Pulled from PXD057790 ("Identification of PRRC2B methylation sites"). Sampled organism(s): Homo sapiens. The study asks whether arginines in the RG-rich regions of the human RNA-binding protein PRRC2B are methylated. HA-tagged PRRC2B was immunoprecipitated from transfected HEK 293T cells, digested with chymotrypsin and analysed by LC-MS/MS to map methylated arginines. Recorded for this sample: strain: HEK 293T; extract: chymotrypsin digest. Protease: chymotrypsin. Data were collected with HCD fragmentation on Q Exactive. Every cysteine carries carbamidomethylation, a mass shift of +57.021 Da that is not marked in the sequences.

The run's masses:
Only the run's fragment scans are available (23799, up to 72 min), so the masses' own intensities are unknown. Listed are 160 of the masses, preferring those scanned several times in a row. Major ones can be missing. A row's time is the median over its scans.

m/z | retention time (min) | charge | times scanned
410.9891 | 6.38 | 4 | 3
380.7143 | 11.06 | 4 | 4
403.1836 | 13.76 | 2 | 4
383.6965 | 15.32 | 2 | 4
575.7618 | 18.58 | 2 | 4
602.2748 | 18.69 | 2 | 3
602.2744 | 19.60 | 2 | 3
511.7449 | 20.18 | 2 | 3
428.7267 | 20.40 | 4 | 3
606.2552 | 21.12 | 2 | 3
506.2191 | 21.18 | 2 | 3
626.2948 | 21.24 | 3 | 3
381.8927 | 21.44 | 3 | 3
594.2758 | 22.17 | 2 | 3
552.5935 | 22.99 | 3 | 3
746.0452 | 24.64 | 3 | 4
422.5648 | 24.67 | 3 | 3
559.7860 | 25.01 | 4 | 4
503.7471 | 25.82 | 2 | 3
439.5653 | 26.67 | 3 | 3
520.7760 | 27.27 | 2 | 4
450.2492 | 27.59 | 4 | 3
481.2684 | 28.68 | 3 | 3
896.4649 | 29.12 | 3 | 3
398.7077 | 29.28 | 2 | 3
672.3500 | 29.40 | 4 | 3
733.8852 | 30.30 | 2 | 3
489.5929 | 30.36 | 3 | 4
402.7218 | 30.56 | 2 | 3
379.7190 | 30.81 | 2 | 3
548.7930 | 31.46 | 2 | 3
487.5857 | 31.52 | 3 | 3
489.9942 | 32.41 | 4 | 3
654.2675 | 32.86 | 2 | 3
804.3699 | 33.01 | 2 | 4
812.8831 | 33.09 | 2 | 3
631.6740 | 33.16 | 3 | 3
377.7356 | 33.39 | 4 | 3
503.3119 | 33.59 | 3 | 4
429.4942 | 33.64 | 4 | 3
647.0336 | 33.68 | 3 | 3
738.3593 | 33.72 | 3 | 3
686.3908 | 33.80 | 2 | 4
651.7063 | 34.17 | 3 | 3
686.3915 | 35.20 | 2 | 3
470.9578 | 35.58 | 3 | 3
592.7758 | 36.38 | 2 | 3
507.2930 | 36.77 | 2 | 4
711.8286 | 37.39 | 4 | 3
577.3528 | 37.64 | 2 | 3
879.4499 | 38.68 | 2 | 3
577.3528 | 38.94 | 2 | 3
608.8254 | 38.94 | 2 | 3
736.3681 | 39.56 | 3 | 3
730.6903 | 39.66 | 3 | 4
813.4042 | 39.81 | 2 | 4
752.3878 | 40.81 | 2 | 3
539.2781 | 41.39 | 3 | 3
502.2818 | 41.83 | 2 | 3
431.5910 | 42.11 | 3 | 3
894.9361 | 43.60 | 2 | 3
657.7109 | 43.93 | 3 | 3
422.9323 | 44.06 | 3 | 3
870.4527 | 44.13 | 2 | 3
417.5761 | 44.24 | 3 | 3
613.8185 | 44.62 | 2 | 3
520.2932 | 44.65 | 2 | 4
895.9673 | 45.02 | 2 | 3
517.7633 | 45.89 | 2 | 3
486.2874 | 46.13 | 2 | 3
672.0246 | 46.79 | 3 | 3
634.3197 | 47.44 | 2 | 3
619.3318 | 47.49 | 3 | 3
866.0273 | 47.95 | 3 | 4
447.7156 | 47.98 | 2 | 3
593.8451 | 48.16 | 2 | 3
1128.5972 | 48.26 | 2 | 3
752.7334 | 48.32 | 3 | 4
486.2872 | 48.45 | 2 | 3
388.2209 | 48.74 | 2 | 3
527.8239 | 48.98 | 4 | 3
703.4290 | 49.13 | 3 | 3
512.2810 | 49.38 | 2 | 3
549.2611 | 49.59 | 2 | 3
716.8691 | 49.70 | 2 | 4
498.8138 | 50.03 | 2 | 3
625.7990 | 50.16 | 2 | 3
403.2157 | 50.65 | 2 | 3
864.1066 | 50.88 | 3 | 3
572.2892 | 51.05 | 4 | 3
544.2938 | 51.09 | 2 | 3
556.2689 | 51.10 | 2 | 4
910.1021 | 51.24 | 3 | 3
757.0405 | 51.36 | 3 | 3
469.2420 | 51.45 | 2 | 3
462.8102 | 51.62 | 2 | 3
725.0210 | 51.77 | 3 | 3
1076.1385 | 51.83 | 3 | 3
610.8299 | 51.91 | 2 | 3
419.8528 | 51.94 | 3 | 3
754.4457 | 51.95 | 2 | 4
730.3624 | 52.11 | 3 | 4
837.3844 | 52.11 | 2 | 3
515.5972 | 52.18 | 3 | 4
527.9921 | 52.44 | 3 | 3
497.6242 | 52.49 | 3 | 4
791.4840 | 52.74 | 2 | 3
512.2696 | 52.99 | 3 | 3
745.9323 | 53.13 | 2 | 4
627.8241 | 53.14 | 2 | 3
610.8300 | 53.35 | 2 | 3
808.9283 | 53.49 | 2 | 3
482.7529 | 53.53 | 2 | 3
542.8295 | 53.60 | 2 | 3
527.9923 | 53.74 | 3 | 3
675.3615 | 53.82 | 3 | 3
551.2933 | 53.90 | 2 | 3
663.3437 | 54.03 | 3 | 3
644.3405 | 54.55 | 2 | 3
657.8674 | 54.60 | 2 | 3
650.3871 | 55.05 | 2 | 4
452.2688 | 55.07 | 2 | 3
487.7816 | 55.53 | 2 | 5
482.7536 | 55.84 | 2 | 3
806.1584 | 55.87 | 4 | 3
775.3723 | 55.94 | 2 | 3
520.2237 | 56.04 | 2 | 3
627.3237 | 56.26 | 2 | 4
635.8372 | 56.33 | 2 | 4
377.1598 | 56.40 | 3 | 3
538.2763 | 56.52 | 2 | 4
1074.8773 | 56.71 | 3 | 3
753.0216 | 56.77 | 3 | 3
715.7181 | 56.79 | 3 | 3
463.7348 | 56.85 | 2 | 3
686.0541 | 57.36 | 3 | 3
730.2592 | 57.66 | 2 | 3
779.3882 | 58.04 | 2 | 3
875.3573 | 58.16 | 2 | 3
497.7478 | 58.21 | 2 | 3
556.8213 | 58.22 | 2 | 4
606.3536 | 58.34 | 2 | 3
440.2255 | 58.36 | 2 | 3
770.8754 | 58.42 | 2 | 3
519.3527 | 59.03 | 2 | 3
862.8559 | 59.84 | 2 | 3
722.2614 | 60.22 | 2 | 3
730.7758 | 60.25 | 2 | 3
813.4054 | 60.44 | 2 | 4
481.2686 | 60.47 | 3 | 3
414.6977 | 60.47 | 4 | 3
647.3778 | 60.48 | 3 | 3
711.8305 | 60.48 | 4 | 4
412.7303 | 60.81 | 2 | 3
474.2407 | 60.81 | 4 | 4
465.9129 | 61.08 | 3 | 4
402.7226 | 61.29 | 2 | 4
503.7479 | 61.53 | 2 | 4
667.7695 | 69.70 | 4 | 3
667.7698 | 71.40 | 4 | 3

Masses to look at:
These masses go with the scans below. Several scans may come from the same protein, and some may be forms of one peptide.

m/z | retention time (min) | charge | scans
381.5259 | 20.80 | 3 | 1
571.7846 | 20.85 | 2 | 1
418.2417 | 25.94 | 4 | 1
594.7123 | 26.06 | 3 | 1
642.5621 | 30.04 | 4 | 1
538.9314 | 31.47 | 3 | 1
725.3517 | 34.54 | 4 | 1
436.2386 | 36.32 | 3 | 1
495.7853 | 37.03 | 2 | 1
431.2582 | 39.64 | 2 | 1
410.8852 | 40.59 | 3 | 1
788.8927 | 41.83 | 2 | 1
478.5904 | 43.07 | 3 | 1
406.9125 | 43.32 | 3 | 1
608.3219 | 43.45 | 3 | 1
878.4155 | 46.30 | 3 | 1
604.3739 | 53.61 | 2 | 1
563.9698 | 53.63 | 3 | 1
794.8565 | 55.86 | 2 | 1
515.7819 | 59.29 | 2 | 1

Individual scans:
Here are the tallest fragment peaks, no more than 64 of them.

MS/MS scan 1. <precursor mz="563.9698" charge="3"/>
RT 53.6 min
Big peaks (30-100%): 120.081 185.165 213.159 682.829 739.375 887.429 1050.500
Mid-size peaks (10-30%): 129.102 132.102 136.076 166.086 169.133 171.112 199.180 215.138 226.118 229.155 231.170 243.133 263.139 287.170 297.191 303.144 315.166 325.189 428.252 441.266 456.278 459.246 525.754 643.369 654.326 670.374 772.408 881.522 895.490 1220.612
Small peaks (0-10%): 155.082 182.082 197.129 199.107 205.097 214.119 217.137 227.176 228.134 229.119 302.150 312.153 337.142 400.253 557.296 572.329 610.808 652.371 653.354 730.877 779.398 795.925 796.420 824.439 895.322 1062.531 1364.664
Peak assignments: 166.09 (y1 +F); 303.14 (y2 +H); 459.25 (y3 +R); 572.33 (y4 +I); 643.37 (y5 +A); 772.41 (y6 +E); 887.43 (y7 +D); 1050.50 (y8 +Y); 525.75 (y8++); 1220.61 (y10 +GL); 610.81 (y10++); 654.33 (y11++ +S); 1364.66 (y12 +G); 682.83 (y12++); 739.38 (y13++ +I); 795.93 (y14++ +L); 213.16 (b2 +VL); 185.17 (a2); 171.11 (int. IG); 199.18 (int. LI-CO); 227.18 (int. LI); 315.17 (int. IGSG); 120.08 (imm(F)); 136.08 (imm(Y)); 796.42 (y14++ isotope)
Best candidate: VLIGSGLYDEAIRHF
Assignment confidence: 0.99
Protein: Tetratricopeptide repeat protein 13 (TTC13, Q8NBP0)

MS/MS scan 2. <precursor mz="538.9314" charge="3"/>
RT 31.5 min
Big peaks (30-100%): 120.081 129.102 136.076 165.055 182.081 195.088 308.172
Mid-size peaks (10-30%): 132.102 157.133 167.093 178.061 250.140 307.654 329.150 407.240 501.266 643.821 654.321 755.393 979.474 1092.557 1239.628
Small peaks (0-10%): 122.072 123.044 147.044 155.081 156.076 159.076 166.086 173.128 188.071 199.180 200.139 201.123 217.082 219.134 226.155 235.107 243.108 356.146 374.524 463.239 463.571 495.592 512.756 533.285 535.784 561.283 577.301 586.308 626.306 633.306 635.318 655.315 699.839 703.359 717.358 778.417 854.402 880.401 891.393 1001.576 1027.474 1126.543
Peak assignments: 182.08 (y1 +Y); 329.15 (y2 +F); 195.09 (b2 +GH); 308.17 (b3 +L); 407.24 (b4 +V); 535.78 (b9++); 586.31 (b10++ +T); 643.82 (b11++ +D); 717.36 (b12++ +F); 577.30 (b10-H2O++); 167.09 (a2); 217.08 (int. DT); 120.08 (imm(F)); 136.08 (imm(Y))
Best candidate: GHLVKEKYDTDFY
Assignment confidence: 0.99
Protein: Aspartate--tRNA ligase, cytoplasmic (DARS1, P14868)

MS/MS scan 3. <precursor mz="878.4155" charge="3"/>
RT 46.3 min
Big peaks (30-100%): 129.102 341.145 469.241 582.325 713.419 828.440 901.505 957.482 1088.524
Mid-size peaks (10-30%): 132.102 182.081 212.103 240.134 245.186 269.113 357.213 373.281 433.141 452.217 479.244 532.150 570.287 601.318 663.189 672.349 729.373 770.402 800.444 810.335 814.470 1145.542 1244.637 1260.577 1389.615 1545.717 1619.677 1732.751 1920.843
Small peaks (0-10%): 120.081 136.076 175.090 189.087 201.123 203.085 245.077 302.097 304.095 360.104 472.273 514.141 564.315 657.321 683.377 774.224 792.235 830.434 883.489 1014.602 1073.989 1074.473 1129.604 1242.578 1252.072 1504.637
Peak assignments: 132.10 (y1 +L); 245.19 (y2 +L); 373.28 (y3 +K); 713.42 (y6 +PNE); 357.21 (y6++); 814.47 (y7 +T); 901.51 (y8 +S); 1129.60 (y10 +DL); 1244.64 (y11 +D); 1545.72 (y14 +GDE); 203.09 (b2 +AM); 472.27 (b4 +LR); 601.32 (b5 +E); 672.35 (b6 +A); 729.37 (b7 +G); 828.44 (b8 +V); 957.48 (b9 +E); 479.24 (b9++); 1088.52 (b10 +M); 1145.54 (b11 +G); 1260.58 (b12 +D); 1389.62 (b13 +E); 1504.64 (b14 +D); 1619.68 (b15 +D); 810.34 (b15++); 1732.75 (b16 +L); 1920.84 (b18 +ST); 883.49 (y8-H2O); 175.09 (a2); 800.44 (a8); 189.09 (int. ST); 201.12 (int. LS); 212.10 (int. PN); 245.08 (int. DE); 302.10 (int. GDE); 304.10 (int. MGD); 341.15 (int. PNE); 360.10 (int. DED); 433.14 (int. EMGD); 469.24 (int. PNEK); 582.33 (int. PNEKL)
Best candidate: AMLREAGVEMGDEDDLSTPNEKLL
Assignment confidence: 0.99
Protein: Aspartate--tRNA ligase, cytoplasmic (DARS1, P14868)

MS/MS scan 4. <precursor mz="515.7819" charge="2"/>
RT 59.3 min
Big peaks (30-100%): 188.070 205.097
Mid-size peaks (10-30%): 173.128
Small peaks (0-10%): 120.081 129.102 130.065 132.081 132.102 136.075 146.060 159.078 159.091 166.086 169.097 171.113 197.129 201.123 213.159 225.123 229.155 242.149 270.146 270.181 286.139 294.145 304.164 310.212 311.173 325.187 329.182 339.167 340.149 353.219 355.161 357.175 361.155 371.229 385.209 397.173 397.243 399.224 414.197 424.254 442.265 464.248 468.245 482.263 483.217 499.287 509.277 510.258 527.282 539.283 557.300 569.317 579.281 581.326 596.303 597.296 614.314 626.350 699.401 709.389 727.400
Peak assignments: 205.10 (y1 +W); 304.16 (y2 +V); 201.12 (b2 +SI); 329.18 (b3 +Q); 442.27 (b4 +L); 614.31 (b6 +DG); 727.40 (b7 +L); 311.17 (b3-H2O); 424.25 (b4-H2O); 539.28 (b5-H2O); 596.30 (b6-H2O); 709.39 (b7-H2O); 173.13 (a2); 699.40 (a7); 270.18 (int. GLV); 286.14 (int. LDG); 357.18 (int. QLD); 385.21 (int. DGLV); 399.22 (int. LDGL); 414.20 (int. QLDG); 159.09 (imm(W))
Best candidate: SIQLDGLVW
Assignment confidence: 0.99
Protein: Elongation factor 1-delta (EEF1D, P29692)

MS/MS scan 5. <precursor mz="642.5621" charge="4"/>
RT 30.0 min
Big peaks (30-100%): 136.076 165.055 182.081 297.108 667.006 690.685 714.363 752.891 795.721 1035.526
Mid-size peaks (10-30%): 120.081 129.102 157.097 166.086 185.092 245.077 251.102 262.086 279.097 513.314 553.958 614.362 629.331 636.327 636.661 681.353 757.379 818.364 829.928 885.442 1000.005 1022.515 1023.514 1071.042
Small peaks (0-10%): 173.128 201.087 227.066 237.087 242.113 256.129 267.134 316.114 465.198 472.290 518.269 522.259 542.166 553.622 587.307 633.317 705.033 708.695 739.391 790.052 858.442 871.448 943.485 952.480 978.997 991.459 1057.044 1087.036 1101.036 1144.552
Peak assignments: 182.08 (y1 +Y); 297.11 (y2 +D); 185.09 (b2 +PS); 256.13 (b3 +A); 629.33 (b12++); 1000.01 (b18++); 667.01 (b18+++); 1035.53 (b19++ +A); 690.69 (b19+++); 1071.04 (b20++ +A); 714.36 (b20+++); 757.38 (b21+++ +E); 795.72 (b22+++ +D); 279.10 (y2-H2O); 157.10 (a2); 201.09 (int. AE); 227.07 (int. ED-H2O); 245.08 (int. ED); 316.11 (int. AED); 136.08 (imm(Y))
Best candidate: PSASASRKSQEKPREIMDAAEDY isolated at M+1
Assignment confidence: 0.90
Protein: Aspartate--tRNA ligase, cytoplasmic (DARS1, P14868)

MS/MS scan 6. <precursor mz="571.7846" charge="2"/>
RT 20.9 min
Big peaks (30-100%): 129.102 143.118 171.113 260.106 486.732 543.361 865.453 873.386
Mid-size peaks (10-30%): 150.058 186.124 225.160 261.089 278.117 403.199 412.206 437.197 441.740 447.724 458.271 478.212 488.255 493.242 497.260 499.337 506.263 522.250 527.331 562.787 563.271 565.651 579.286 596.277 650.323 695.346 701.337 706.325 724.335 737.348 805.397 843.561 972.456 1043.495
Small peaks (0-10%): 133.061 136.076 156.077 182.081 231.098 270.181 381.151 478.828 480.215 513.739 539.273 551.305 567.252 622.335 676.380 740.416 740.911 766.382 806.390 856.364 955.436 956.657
Peak assignments: 150.06 (y1 +M); 278.12 (y2 +Q); 493.24 (y4 +SK); 701.34 (y6 +HA); 873.39 (y8 +GD); 437.20 (y8++); 972.46 (y9 +V); 486.73 (y9++); 1043.50 (y10 +A); 522.25 (y10++); 171.11 (b2 +VA); 270.18 (b3 +V); 579.29 (b6 +GDH); 650.32 (b7 +A); 865.45 (b9 +SK); 497.26 (b10++ +Q); 260.11 (y2-H2O); 261.09 (y2-NH3); 856.36 (y8-NH3); 955.44 (y9-NH3); 513.74 (y10-NH3++); 488.26 (b10-H2O++); 143.12 (a2); 622.34 (a7); 563.27 (precursor-NH3++); 381.15 (int. GDHA)
Best candidate: VAVGDHASKQM
Assignment confidence: 0.99
Protein: Aspartate--tRNA ligase, cytoplasmic (DARS1, P14868)

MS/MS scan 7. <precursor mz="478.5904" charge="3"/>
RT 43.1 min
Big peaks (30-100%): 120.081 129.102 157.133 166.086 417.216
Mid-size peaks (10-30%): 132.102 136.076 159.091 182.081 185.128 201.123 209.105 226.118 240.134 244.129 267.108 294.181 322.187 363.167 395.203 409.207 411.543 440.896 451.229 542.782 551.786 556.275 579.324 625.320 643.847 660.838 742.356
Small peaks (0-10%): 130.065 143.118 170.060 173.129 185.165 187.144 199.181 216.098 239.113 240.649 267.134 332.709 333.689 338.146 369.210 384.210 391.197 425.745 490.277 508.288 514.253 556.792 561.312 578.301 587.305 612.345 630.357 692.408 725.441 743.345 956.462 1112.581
Peak assignments: 166.09 (y1 +F); 294.18 (y2 +K); 409.21 (y3 +D); 556.28 (y4 +F); 742.36 (y5 +W); 1112.58 (y8 +EKI); 556.79 (y8++); 625.32 (y9++ +H); 417.22 (y9+++); 660.84 (y10++ +A); 440.90 (y10+++); 185.13 (b2 +LA); 322.19 (b3 +H); 451.23 (b4 +E); 226.12 (b4++); 579.32 (b5 +K); 692.41 (b6 +I); 391.20 (y3-H2O); 363.17 (y5-NH3++); 561.31 (b5-H2O); 157.13 (a2); 239.11 (int. HE-CO); 244.13 (int. DK); 267.11 (int. HE); 338.15 (int. AHE); 395.20 (int. HEK); 508.29 (int. HEKI); 120.08 (imm(F)); 159.09 (imm(W))
Best candidate: LAHEKIWFDKF
Assignment confidence: 0.99
Protein: Elongation factor 1-delta (EEF1D, P29692)

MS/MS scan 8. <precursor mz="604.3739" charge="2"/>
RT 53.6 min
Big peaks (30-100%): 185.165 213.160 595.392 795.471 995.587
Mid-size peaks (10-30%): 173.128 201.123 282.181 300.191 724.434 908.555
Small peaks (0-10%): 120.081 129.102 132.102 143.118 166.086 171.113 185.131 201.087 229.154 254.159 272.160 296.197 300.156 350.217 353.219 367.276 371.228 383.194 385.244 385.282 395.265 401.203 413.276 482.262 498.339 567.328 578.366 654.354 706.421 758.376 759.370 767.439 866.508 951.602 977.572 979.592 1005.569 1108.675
Peak assignments: 132.10 (y1 +L); 229.15 (y2 +P); 498.34 (y4 +RL); 595.39 (y5 +P); 724.43 (y6 +E); 795.47 (y7 +A); 908.56 (y8 +L); 995.59 (y9 +S); 1108.68 (y10 +I); 213.16 (b2 +VI); 300.19 (b3 +S); 413.28 (b4 +L); 866.51 (b8); 979.59 (b9 +L); 578.37 (y5-NH3); 706.42 (y6-H2O); 977.57 (y9-H2O); 282.18 (b3-H2O); 395.27 (b4-H2O); 185.17 (a2); 385.28 (a4); 951.60 (a9); 173.13 (int. IS-CO); 201.09 (int. AE); 201.12 (int. IS); 254.16 (int. PR); 272.16 (int. SLA); 385.24 (int. ISLA); 401.20 (int. SLAE)
Best candidate: VISLAEPRLPL
Assignment confidence: 0.99
Protein: Aspartate--tRNA ligase, cytoplasmic (DARS1, P14868)

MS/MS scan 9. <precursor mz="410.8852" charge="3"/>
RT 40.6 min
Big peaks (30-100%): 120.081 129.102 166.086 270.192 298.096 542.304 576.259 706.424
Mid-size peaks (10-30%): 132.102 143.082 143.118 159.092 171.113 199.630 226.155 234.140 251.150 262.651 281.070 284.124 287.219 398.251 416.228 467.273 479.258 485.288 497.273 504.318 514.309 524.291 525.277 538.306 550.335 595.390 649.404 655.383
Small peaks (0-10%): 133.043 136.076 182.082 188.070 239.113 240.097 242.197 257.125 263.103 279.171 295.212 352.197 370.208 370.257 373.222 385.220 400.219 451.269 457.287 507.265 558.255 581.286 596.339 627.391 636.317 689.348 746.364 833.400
Peak assignments: 166.09 (y1 +F); 279.17 (y2 +L); 416.23 (y3 +H); 576.26 (y4 +C); 689.35 (y5 +I); 746.36 (y6 +G); 833.40 (y7 +S); 270.19 (b2 +RL); 398.25 (b3 +Q); 199.63 (b3++); 485.29 (b4 +S); 542.30 (b5 +G); 655.38 (b6 +I); 467.27 (b4-H2O); 234.14 (b4-H2O++); 524.29 (b5-H2O); 525.28 (b5-NH3); 262.65 (b5-H2O++); 242.20 (a2); 370.26 (a3); 457.29 (a4); 514.31 (a5); 627.39 (a6); 143.12 (int. GI-CO); 171.11 (int. GI); 251.15 (int. HL); 298.10 (int. CH); 120.08 (imm(F)); 133.04 (imm(C(cam)))
Best candidate: RLQSGICHLF
Assignment confidence: 0.99
Protein: Aspartate--tRNA ligase, cytoplasmic (DARS1, P14868)

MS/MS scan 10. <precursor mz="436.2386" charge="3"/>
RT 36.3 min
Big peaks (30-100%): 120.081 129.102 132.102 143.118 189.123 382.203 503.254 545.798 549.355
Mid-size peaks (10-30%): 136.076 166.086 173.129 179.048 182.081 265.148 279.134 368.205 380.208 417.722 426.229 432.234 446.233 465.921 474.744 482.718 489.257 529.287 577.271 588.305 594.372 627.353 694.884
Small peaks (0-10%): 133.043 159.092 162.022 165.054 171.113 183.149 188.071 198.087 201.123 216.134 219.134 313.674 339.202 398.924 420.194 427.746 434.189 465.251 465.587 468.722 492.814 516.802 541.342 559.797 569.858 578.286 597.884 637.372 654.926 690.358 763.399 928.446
Peak assignments: 132.10 (y1 +L); 189.12 (y2 +G); 432.23 (b4); 529.29 (b5 +P); 265.15 (b5++); 313.67 (b6++ +P); 763.40 (b7 +H); 382.20 (b7++); 417.72 (b8++ +A); 446.23 (b9++ +G); 474.74 (b10++ +G); 503.25 (b11++ +G); 559.80 (b12++ +I); 588.31 (b13++ +G); 171.11 (y2-H2O); 120.08 (imm(F))
Best candidate: RFGAPPHAGGGIGL
Assignment confidence: 0.99
Protein: Aspartate--tRNA ligase, cytoplasmic (DARS1, P14868)

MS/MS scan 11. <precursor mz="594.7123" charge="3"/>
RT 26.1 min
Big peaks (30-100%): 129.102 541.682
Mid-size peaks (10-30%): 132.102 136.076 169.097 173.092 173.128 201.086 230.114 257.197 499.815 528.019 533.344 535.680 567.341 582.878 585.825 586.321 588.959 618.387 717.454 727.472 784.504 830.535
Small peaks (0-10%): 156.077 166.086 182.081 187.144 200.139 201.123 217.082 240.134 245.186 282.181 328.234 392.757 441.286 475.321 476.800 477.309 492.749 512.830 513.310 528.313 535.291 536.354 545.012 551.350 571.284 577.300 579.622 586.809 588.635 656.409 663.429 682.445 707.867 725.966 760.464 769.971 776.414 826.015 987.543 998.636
Peak assignments: 132.10 (y1 +L); 245.19 (y2 +I); 618.39 (y6); 717.45 (y7 +V); 830.54 (y8 +L); 998.64 (y10 +PA); 499.82 (y10++); 663.43 (y13++ +AKK); 727.47 (y14++ +K); 528.02 (y15+++ +K); 201.09 (b2 +AE); 528.31 (b5 +KKA); 656.41 (b6 +K); 784.50 (b7 +K); 392.76 (b7++); 441.29 (b8++ +P); 476.80 (b9++ +A); 533.34 (b10++ +L); 582.88 (b11++ +V); 682.45 (b13++ +AK); 725.97 (b14++ +S); 826.02 (b16++ +SI); 760.46 (b15-H2O++); 173.09 (a2); 282.18 (int. PAL); 328.23 (int. KKA)
Best candidate: AEKKAKKPALVAKSSIL
Assignment confidence: 0.99
Protein: Elongation factor 1-delta (EEF1D, P29692)

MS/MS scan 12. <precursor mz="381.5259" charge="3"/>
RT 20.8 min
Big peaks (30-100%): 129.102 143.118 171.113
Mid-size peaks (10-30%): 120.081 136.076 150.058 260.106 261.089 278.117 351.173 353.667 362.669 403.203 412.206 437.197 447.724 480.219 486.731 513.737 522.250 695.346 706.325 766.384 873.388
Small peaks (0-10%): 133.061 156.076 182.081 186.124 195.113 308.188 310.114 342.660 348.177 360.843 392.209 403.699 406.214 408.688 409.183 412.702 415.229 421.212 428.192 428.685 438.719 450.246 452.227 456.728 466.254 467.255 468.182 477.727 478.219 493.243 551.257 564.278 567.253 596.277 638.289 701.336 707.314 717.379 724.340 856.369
The same neutral mass as scan 6, at another charge and at about the same time. Recurring here: that scan's y1, y2, y4, y6, y8, y8++, y9++ and y10++.
Peak assignments: 150.06 (y1 +M); 278.12 (y2 +Q); 406.21 (y3 +K); 493.24 (y4 +S); 564.28 (y5 +A); 701.34 (y6 +H); 351.17 (y6++); 408.69 (y7++ +D); 873.39 (y8 +G); 437.20 (y8++); 486.73 (y9++ +V); 522.25 (y10++ +A); 171.11 (b2 +VA); 260.11 (y2-H2O); 261.09 (y2-NH3); 342.66 (y6-NH3++); 856.37 (y8-NH3); 428.19 (y8-H2O++); 428.69 (y8-NH3++); 477.73 (y9-H2O++); 478.22 (y9-NH3++); 513.74 (y10-NH3++); 143.12 (a2); 310.11 (int. GDH); 409.18 (int. VGDH); 415.23 (int. ASKQ)
Best candidate: VAVGDHASKQM
Assignment confidence: 0.99
Protein: Aspartate--tRNA ligase, cytoplasmic (DARS1, P14868)

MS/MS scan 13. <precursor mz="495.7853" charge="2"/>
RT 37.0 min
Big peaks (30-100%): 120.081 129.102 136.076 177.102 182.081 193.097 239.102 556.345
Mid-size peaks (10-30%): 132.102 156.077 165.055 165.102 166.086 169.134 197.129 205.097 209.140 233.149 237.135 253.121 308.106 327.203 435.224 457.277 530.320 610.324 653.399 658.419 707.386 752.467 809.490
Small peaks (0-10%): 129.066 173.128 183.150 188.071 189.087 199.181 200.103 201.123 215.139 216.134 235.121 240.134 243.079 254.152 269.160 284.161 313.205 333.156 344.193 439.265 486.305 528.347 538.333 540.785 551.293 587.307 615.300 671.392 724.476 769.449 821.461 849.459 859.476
Peak assignments: 182.08 (y1 +Y); 239.10 (y2 +G); 435.22 (y4 +PV); 129.07 (b2 +GA); 344.19 (b4 +SK); 457.28 (b5 +L); 556.35 (b6 +V); 653.40 (b7 +P); 327.20 (b7++); 752.47 (b8 +V); 809.49 (b9 +G); 439.27 (b5-H2O); 538.33 (b6-H2O); 528.35 (a6); 724.48 (a8); 254.15 (int. PVG); 136.08 (imm(Y))
Best candidate: GASKLVPVGY
Assignment confidence: 0.99
Protein: Elongation factor 1-delta (EEF1D, P29692)

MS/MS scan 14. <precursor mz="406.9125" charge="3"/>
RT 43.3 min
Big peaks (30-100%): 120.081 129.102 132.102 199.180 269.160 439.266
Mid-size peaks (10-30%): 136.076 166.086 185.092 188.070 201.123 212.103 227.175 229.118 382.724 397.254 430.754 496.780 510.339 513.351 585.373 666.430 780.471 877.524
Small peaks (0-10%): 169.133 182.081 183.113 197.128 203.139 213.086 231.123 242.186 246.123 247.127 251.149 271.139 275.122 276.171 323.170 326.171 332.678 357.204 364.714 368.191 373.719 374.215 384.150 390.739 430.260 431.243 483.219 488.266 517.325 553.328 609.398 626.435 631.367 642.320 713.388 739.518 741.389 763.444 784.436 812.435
Peak assignments: 132.10 (y1 +L); 269.16 (y2 +H); 397.25 (y3 +K); 510.34 (y4 +I); 666.43 (y6 +GV); 780.47 (y7 +N); 390.74 (y7++); 877.52 (y8 +P); 439.27 (y8++); 496.78 (y9++ +D); 227.18 (b2 +II); 251.15 (y2-H2O); 763.44 (y7-NH3); 430.75 (y8-NH3++); 488.27 (y9-NH3++); 199.18 (a2); 185.09 (int. DP-CO); 201.12 (int. ID-CO); 212.10 (int. PN); 213.09 (int. DP); 229.12 (int. ID); 242.19 (int. IK); 271.14 (int. NGV); 326.17 (int. IDP); 368.19 (int. PNGV); 384.15 (int. DPNG)
Best candidate: IIDPNGVIKHL
Assignment confidence: 0.99
Protein: Thioredoxin-dependent peroxide reductase, mitochondrial (PRDX3, P30048)

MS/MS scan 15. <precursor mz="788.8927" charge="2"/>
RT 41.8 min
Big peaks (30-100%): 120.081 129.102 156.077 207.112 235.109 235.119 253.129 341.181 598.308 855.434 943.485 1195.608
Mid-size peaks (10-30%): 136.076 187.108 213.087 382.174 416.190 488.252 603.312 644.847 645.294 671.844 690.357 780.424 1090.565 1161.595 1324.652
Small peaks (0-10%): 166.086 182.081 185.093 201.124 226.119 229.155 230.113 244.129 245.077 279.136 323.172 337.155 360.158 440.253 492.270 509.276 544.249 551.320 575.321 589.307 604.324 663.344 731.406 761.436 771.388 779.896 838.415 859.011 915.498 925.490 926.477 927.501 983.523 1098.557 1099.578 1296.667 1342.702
Peak assignments: nothing assigned
Best candidate: none found

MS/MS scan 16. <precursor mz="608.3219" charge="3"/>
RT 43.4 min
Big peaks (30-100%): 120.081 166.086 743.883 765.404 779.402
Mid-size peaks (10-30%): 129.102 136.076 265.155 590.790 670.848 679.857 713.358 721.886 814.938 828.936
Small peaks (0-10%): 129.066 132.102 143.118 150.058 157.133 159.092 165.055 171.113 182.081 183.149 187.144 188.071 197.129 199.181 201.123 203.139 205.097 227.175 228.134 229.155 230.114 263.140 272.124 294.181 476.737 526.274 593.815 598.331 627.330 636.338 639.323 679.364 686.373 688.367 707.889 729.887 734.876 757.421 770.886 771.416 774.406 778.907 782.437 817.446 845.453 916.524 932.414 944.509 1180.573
Peak assignments: 166.09 (y1 +F); 265.16 (y2 +V); 598.33 (b5); 713.36 (b6 +D); 636.34 (b11++); 679.86 (b12++ +S); 743.88 (b13++ +Q); 779.40 (b14++ +A); 828.94 (b15++ +V); 845.45 (y15-NH3++); 627.33 (b11-H2O++); 670.85 (b12-H2O++); 734.88 (b13-H2O++); 770.89 (b14-NH3++); 143.12 (int. AV-CO); 171.11 (int. AV); 120.08 (imm(F))
Best candidate: DNRVIDLRTSTSQAVF isolated at M+1
Assignment confidence: 0.90
Protein: Aspartate--tRNA ligase, cytoplasmic (DARS1, P14868)

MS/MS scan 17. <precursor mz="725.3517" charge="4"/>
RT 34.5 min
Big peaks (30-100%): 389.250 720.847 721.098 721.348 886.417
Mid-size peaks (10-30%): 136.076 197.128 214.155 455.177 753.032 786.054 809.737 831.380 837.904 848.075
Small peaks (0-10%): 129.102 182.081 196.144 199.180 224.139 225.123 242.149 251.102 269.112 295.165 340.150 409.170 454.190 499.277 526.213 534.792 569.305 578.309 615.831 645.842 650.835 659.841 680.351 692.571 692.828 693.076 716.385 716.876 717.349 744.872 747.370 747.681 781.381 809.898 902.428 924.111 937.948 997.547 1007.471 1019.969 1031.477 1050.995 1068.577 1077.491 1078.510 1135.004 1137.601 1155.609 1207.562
Peak assignments: 389.25 (y3 +TRL); 615.83 (y11++); 680.35 (y12++ +E); 744.87 (y13++ +E); 837.90 (y15++ +GE); 902.43 (y16++ +E); 937.95 (y17++ +A); 1051.00 (y19++ +PE); 753.03 (y20+++ +R); 786.05 (y21+++ +V); 809.74 (y22+++ +A); 848.08 (y23+++ +D); 886.42 (y24+++ +D); 924.11 (y25+++ +L); 242.15 (b2 +QL); 578.31 (y10-H2O++); 224.14 (b2-H2O); 225.12 (b2-NH3); 340.15 (b3-NH3); 454.19 (b4-H2O); 455.18 (b4-NH3); 526.21 (b5-NH3); 781.38 (b7-NH3); 1007.47 (b9-NH3); 1078.51 (b10-NH3); 1207.56 (b11-NH3); 214.16 (a2); 720.85 (precursor-H2O++++); 721.10 (precursor-NH3++++); 721.35 (precursor-NH3++++ isotope)
Best candidate: QLDDAVRPEAEGEEEGRATVNQDTRL
Assignment confidence: 0.99
Protein: Aspartate--tRNA ligase, cytoplasmic (DARS1, P14868)

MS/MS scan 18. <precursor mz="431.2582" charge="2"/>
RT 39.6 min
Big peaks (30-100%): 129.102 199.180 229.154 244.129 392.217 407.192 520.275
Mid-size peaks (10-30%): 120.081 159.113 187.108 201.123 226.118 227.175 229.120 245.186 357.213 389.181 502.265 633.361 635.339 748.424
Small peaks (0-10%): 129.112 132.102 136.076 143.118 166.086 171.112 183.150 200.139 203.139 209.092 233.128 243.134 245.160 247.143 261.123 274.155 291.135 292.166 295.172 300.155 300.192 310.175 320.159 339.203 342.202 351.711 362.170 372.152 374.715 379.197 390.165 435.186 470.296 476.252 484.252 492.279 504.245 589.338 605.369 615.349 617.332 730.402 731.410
Peak assignments: 132.10 (y1 +L); 229.15 (y2 +P); 392.22 (y3 +Y); 635.34 (y5 +DK); 748.42 (y6 +L); 374.72 (y6++); 227.18 (b2 +IL); 342.20 (b3 +D); 470.30 (b4 +K); 633.36 (b5 +Y); 617.33 (y5-H2O); 615.35 (b5-H2O); 199.18 (a2); 605.37 (a5); 357.21 (int. LDK); 407.19 (int. DKY); 504.25 (int. DKYP); 520.28 (int. LDKY); 136.08 (imm(Y))
Best candidate: ILDKYPL
Assignment confidence: 0.95
Protein: Aspartate--tRNA ligase, cytoplasmic (DARS1, P14868)

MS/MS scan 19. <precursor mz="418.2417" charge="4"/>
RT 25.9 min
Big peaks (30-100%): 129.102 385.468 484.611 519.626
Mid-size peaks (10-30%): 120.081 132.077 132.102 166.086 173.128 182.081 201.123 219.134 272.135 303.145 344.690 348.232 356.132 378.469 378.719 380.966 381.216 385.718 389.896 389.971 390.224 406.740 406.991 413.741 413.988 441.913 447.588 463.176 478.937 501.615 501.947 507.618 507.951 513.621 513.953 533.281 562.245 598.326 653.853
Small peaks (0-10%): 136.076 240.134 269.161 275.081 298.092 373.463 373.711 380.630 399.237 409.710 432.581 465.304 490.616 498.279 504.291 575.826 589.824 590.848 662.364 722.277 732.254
Peak assignments: 132.10 (y1 +L); 219.13 (y2 +S); 272.14 (b2 +RD); 662.36 (b11++); 441.91 (b11+++); 484.61 (b12+++ +K); 513.62 (b13+++ +S); 201.12 (y2-H2O); 533.28 (b9-NH3++); 589.82 (b10-NH3++); 653.85 (b11-NH3++); 413.74 (precursor-H2O++++); 413.99 (precursor-NH3++++); 513.95 (b13+++ isotope)
Best candidate: RDIARARENIQKSL
Assignment confidence: 0.80
Protein: Elongation factor 1-delta (EEF1D, P29692), if the peptide is right

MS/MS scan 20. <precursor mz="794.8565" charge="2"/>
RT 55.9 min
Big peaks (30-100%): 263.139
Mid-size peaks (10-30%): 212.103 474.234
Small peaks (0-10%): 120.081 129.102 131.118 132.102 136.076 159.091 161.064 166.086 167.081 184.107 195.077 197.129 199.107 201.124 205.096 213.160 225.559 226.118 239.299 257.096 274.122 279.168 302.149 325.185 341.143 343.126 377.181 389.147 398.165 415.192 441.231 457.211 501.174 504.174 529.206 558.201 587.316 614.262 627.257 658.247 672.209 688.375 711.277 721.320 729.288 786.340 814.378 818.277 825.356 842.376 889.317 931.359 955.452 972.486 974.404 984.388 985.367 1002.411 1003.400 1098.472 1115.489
Peak assignments: 166.09 (y1 +F); 263.14 (y2 +P); 377.18 (y3 +N); 474.23 (y4 +P); 587.32 (y5 +I); 274.12 (b2 +IC); 614.26 (b5 +PQD); 931.36 (b8 +GME); 1002.41 (b9 +A); 1115.49 (b10 +I); 457.21 (y4-NH3); 984.39 (b9-H2O); 985.37 (b9-NH3); 1098.47 (b10-NH3); 974.40 (a9); 786.34 (precursor-NH3++); 184.11 (int. PN-CO); 212.10 (int. PN); 226.12 (int. PQ); 325.19 (int. IPN); 341.14 (int. PQD); 389.15 (int. GMEA); 398.17 (int. PQDG); 501.17 (int. CPQD); 529.21 (int. PQDGM); 658.25 (int. PQDGME); 120.08 (imm(F))
Best candidate: ICPQDGMEAIPNPF
Assignment confidence: 0.99
Protein: U6 snRNA-associated Sm-like protein LSm7 (LSM7, Q9UK45)

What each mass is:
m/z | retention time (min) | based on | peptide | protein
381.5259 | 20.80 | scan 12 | VAVGDHASKQM | DARS1
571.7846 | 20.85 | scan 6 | VAVGDHASKQM | DARS1
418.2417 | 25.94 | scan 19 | RDIARARENIQKSL (uncertain) | EEF1D, if the peptide is right
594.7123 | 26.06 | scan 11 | AEKKAKKPALVAKSSIL | EEF1D
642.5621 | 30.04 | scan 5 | PSASASRKSQEKPREIMDAAEDY isolated at M+1 | DARS1
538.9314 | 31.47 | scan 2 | GHLVKEKYDTDFY | DARS1
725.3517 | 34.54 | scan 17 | QLDDAVRPEAEGEEEGRATVNQDTRL | DARS1
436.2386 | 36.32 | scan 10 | RFGAPPHAGGGIGL | DARS1
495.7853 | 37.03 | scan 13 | GASKLVPVGY | EEF1D
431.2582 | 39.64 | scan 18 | ILDKYPL | DARS1
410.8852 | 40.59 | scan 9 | RLQSGICHLF | DARS1
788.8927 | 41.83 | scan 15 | not assigned | -
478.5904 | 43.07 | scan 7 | LAHEKIWFDKF | EEF1D
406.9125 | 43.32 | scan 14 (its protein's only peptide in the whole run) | IIDPNGVIKHL | PRDX3 (rests on one peptide)
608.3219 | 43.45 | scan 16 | DNRVIDLRTSTSQAVF isolated at M+1 | DARS1
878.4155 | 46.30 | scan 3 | AMLREAGVEMGDEDDLSTPNEKLL | DARS1
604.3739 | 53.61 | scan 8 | VISLAEPRLPL | DARS1
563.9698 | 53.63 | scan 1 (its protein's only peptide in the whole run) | VLIGSGLYDEAIRHF | TTC13 (rests on one peptide)
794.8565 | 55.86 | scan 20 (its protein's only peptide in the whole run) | ICPQDGMEAIPNPF | LSM7 (rests on one peptide)
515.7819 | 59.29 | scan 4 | SIQLDGLVW | EEF1D

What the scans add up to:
- Scans 2, 3, 5, 6, 8, 9, 10, 12, 16, 17 and 18: 10 peptides of Aspartate--tRNA ligase, cytoplasmic (DARS1, P14868). These scans cover residues 2-24, 91-101, 144-206, 353-396 and 460-473 of its 501 residues.
- Scans 4, 7, 11 and 13: 4 peptides of Elongation factor 1-delta (EEF1D, P29692). These scans cover residues 6-16, 183-199 and 220-238 of its 281 residues. Scan 19 may belong here too.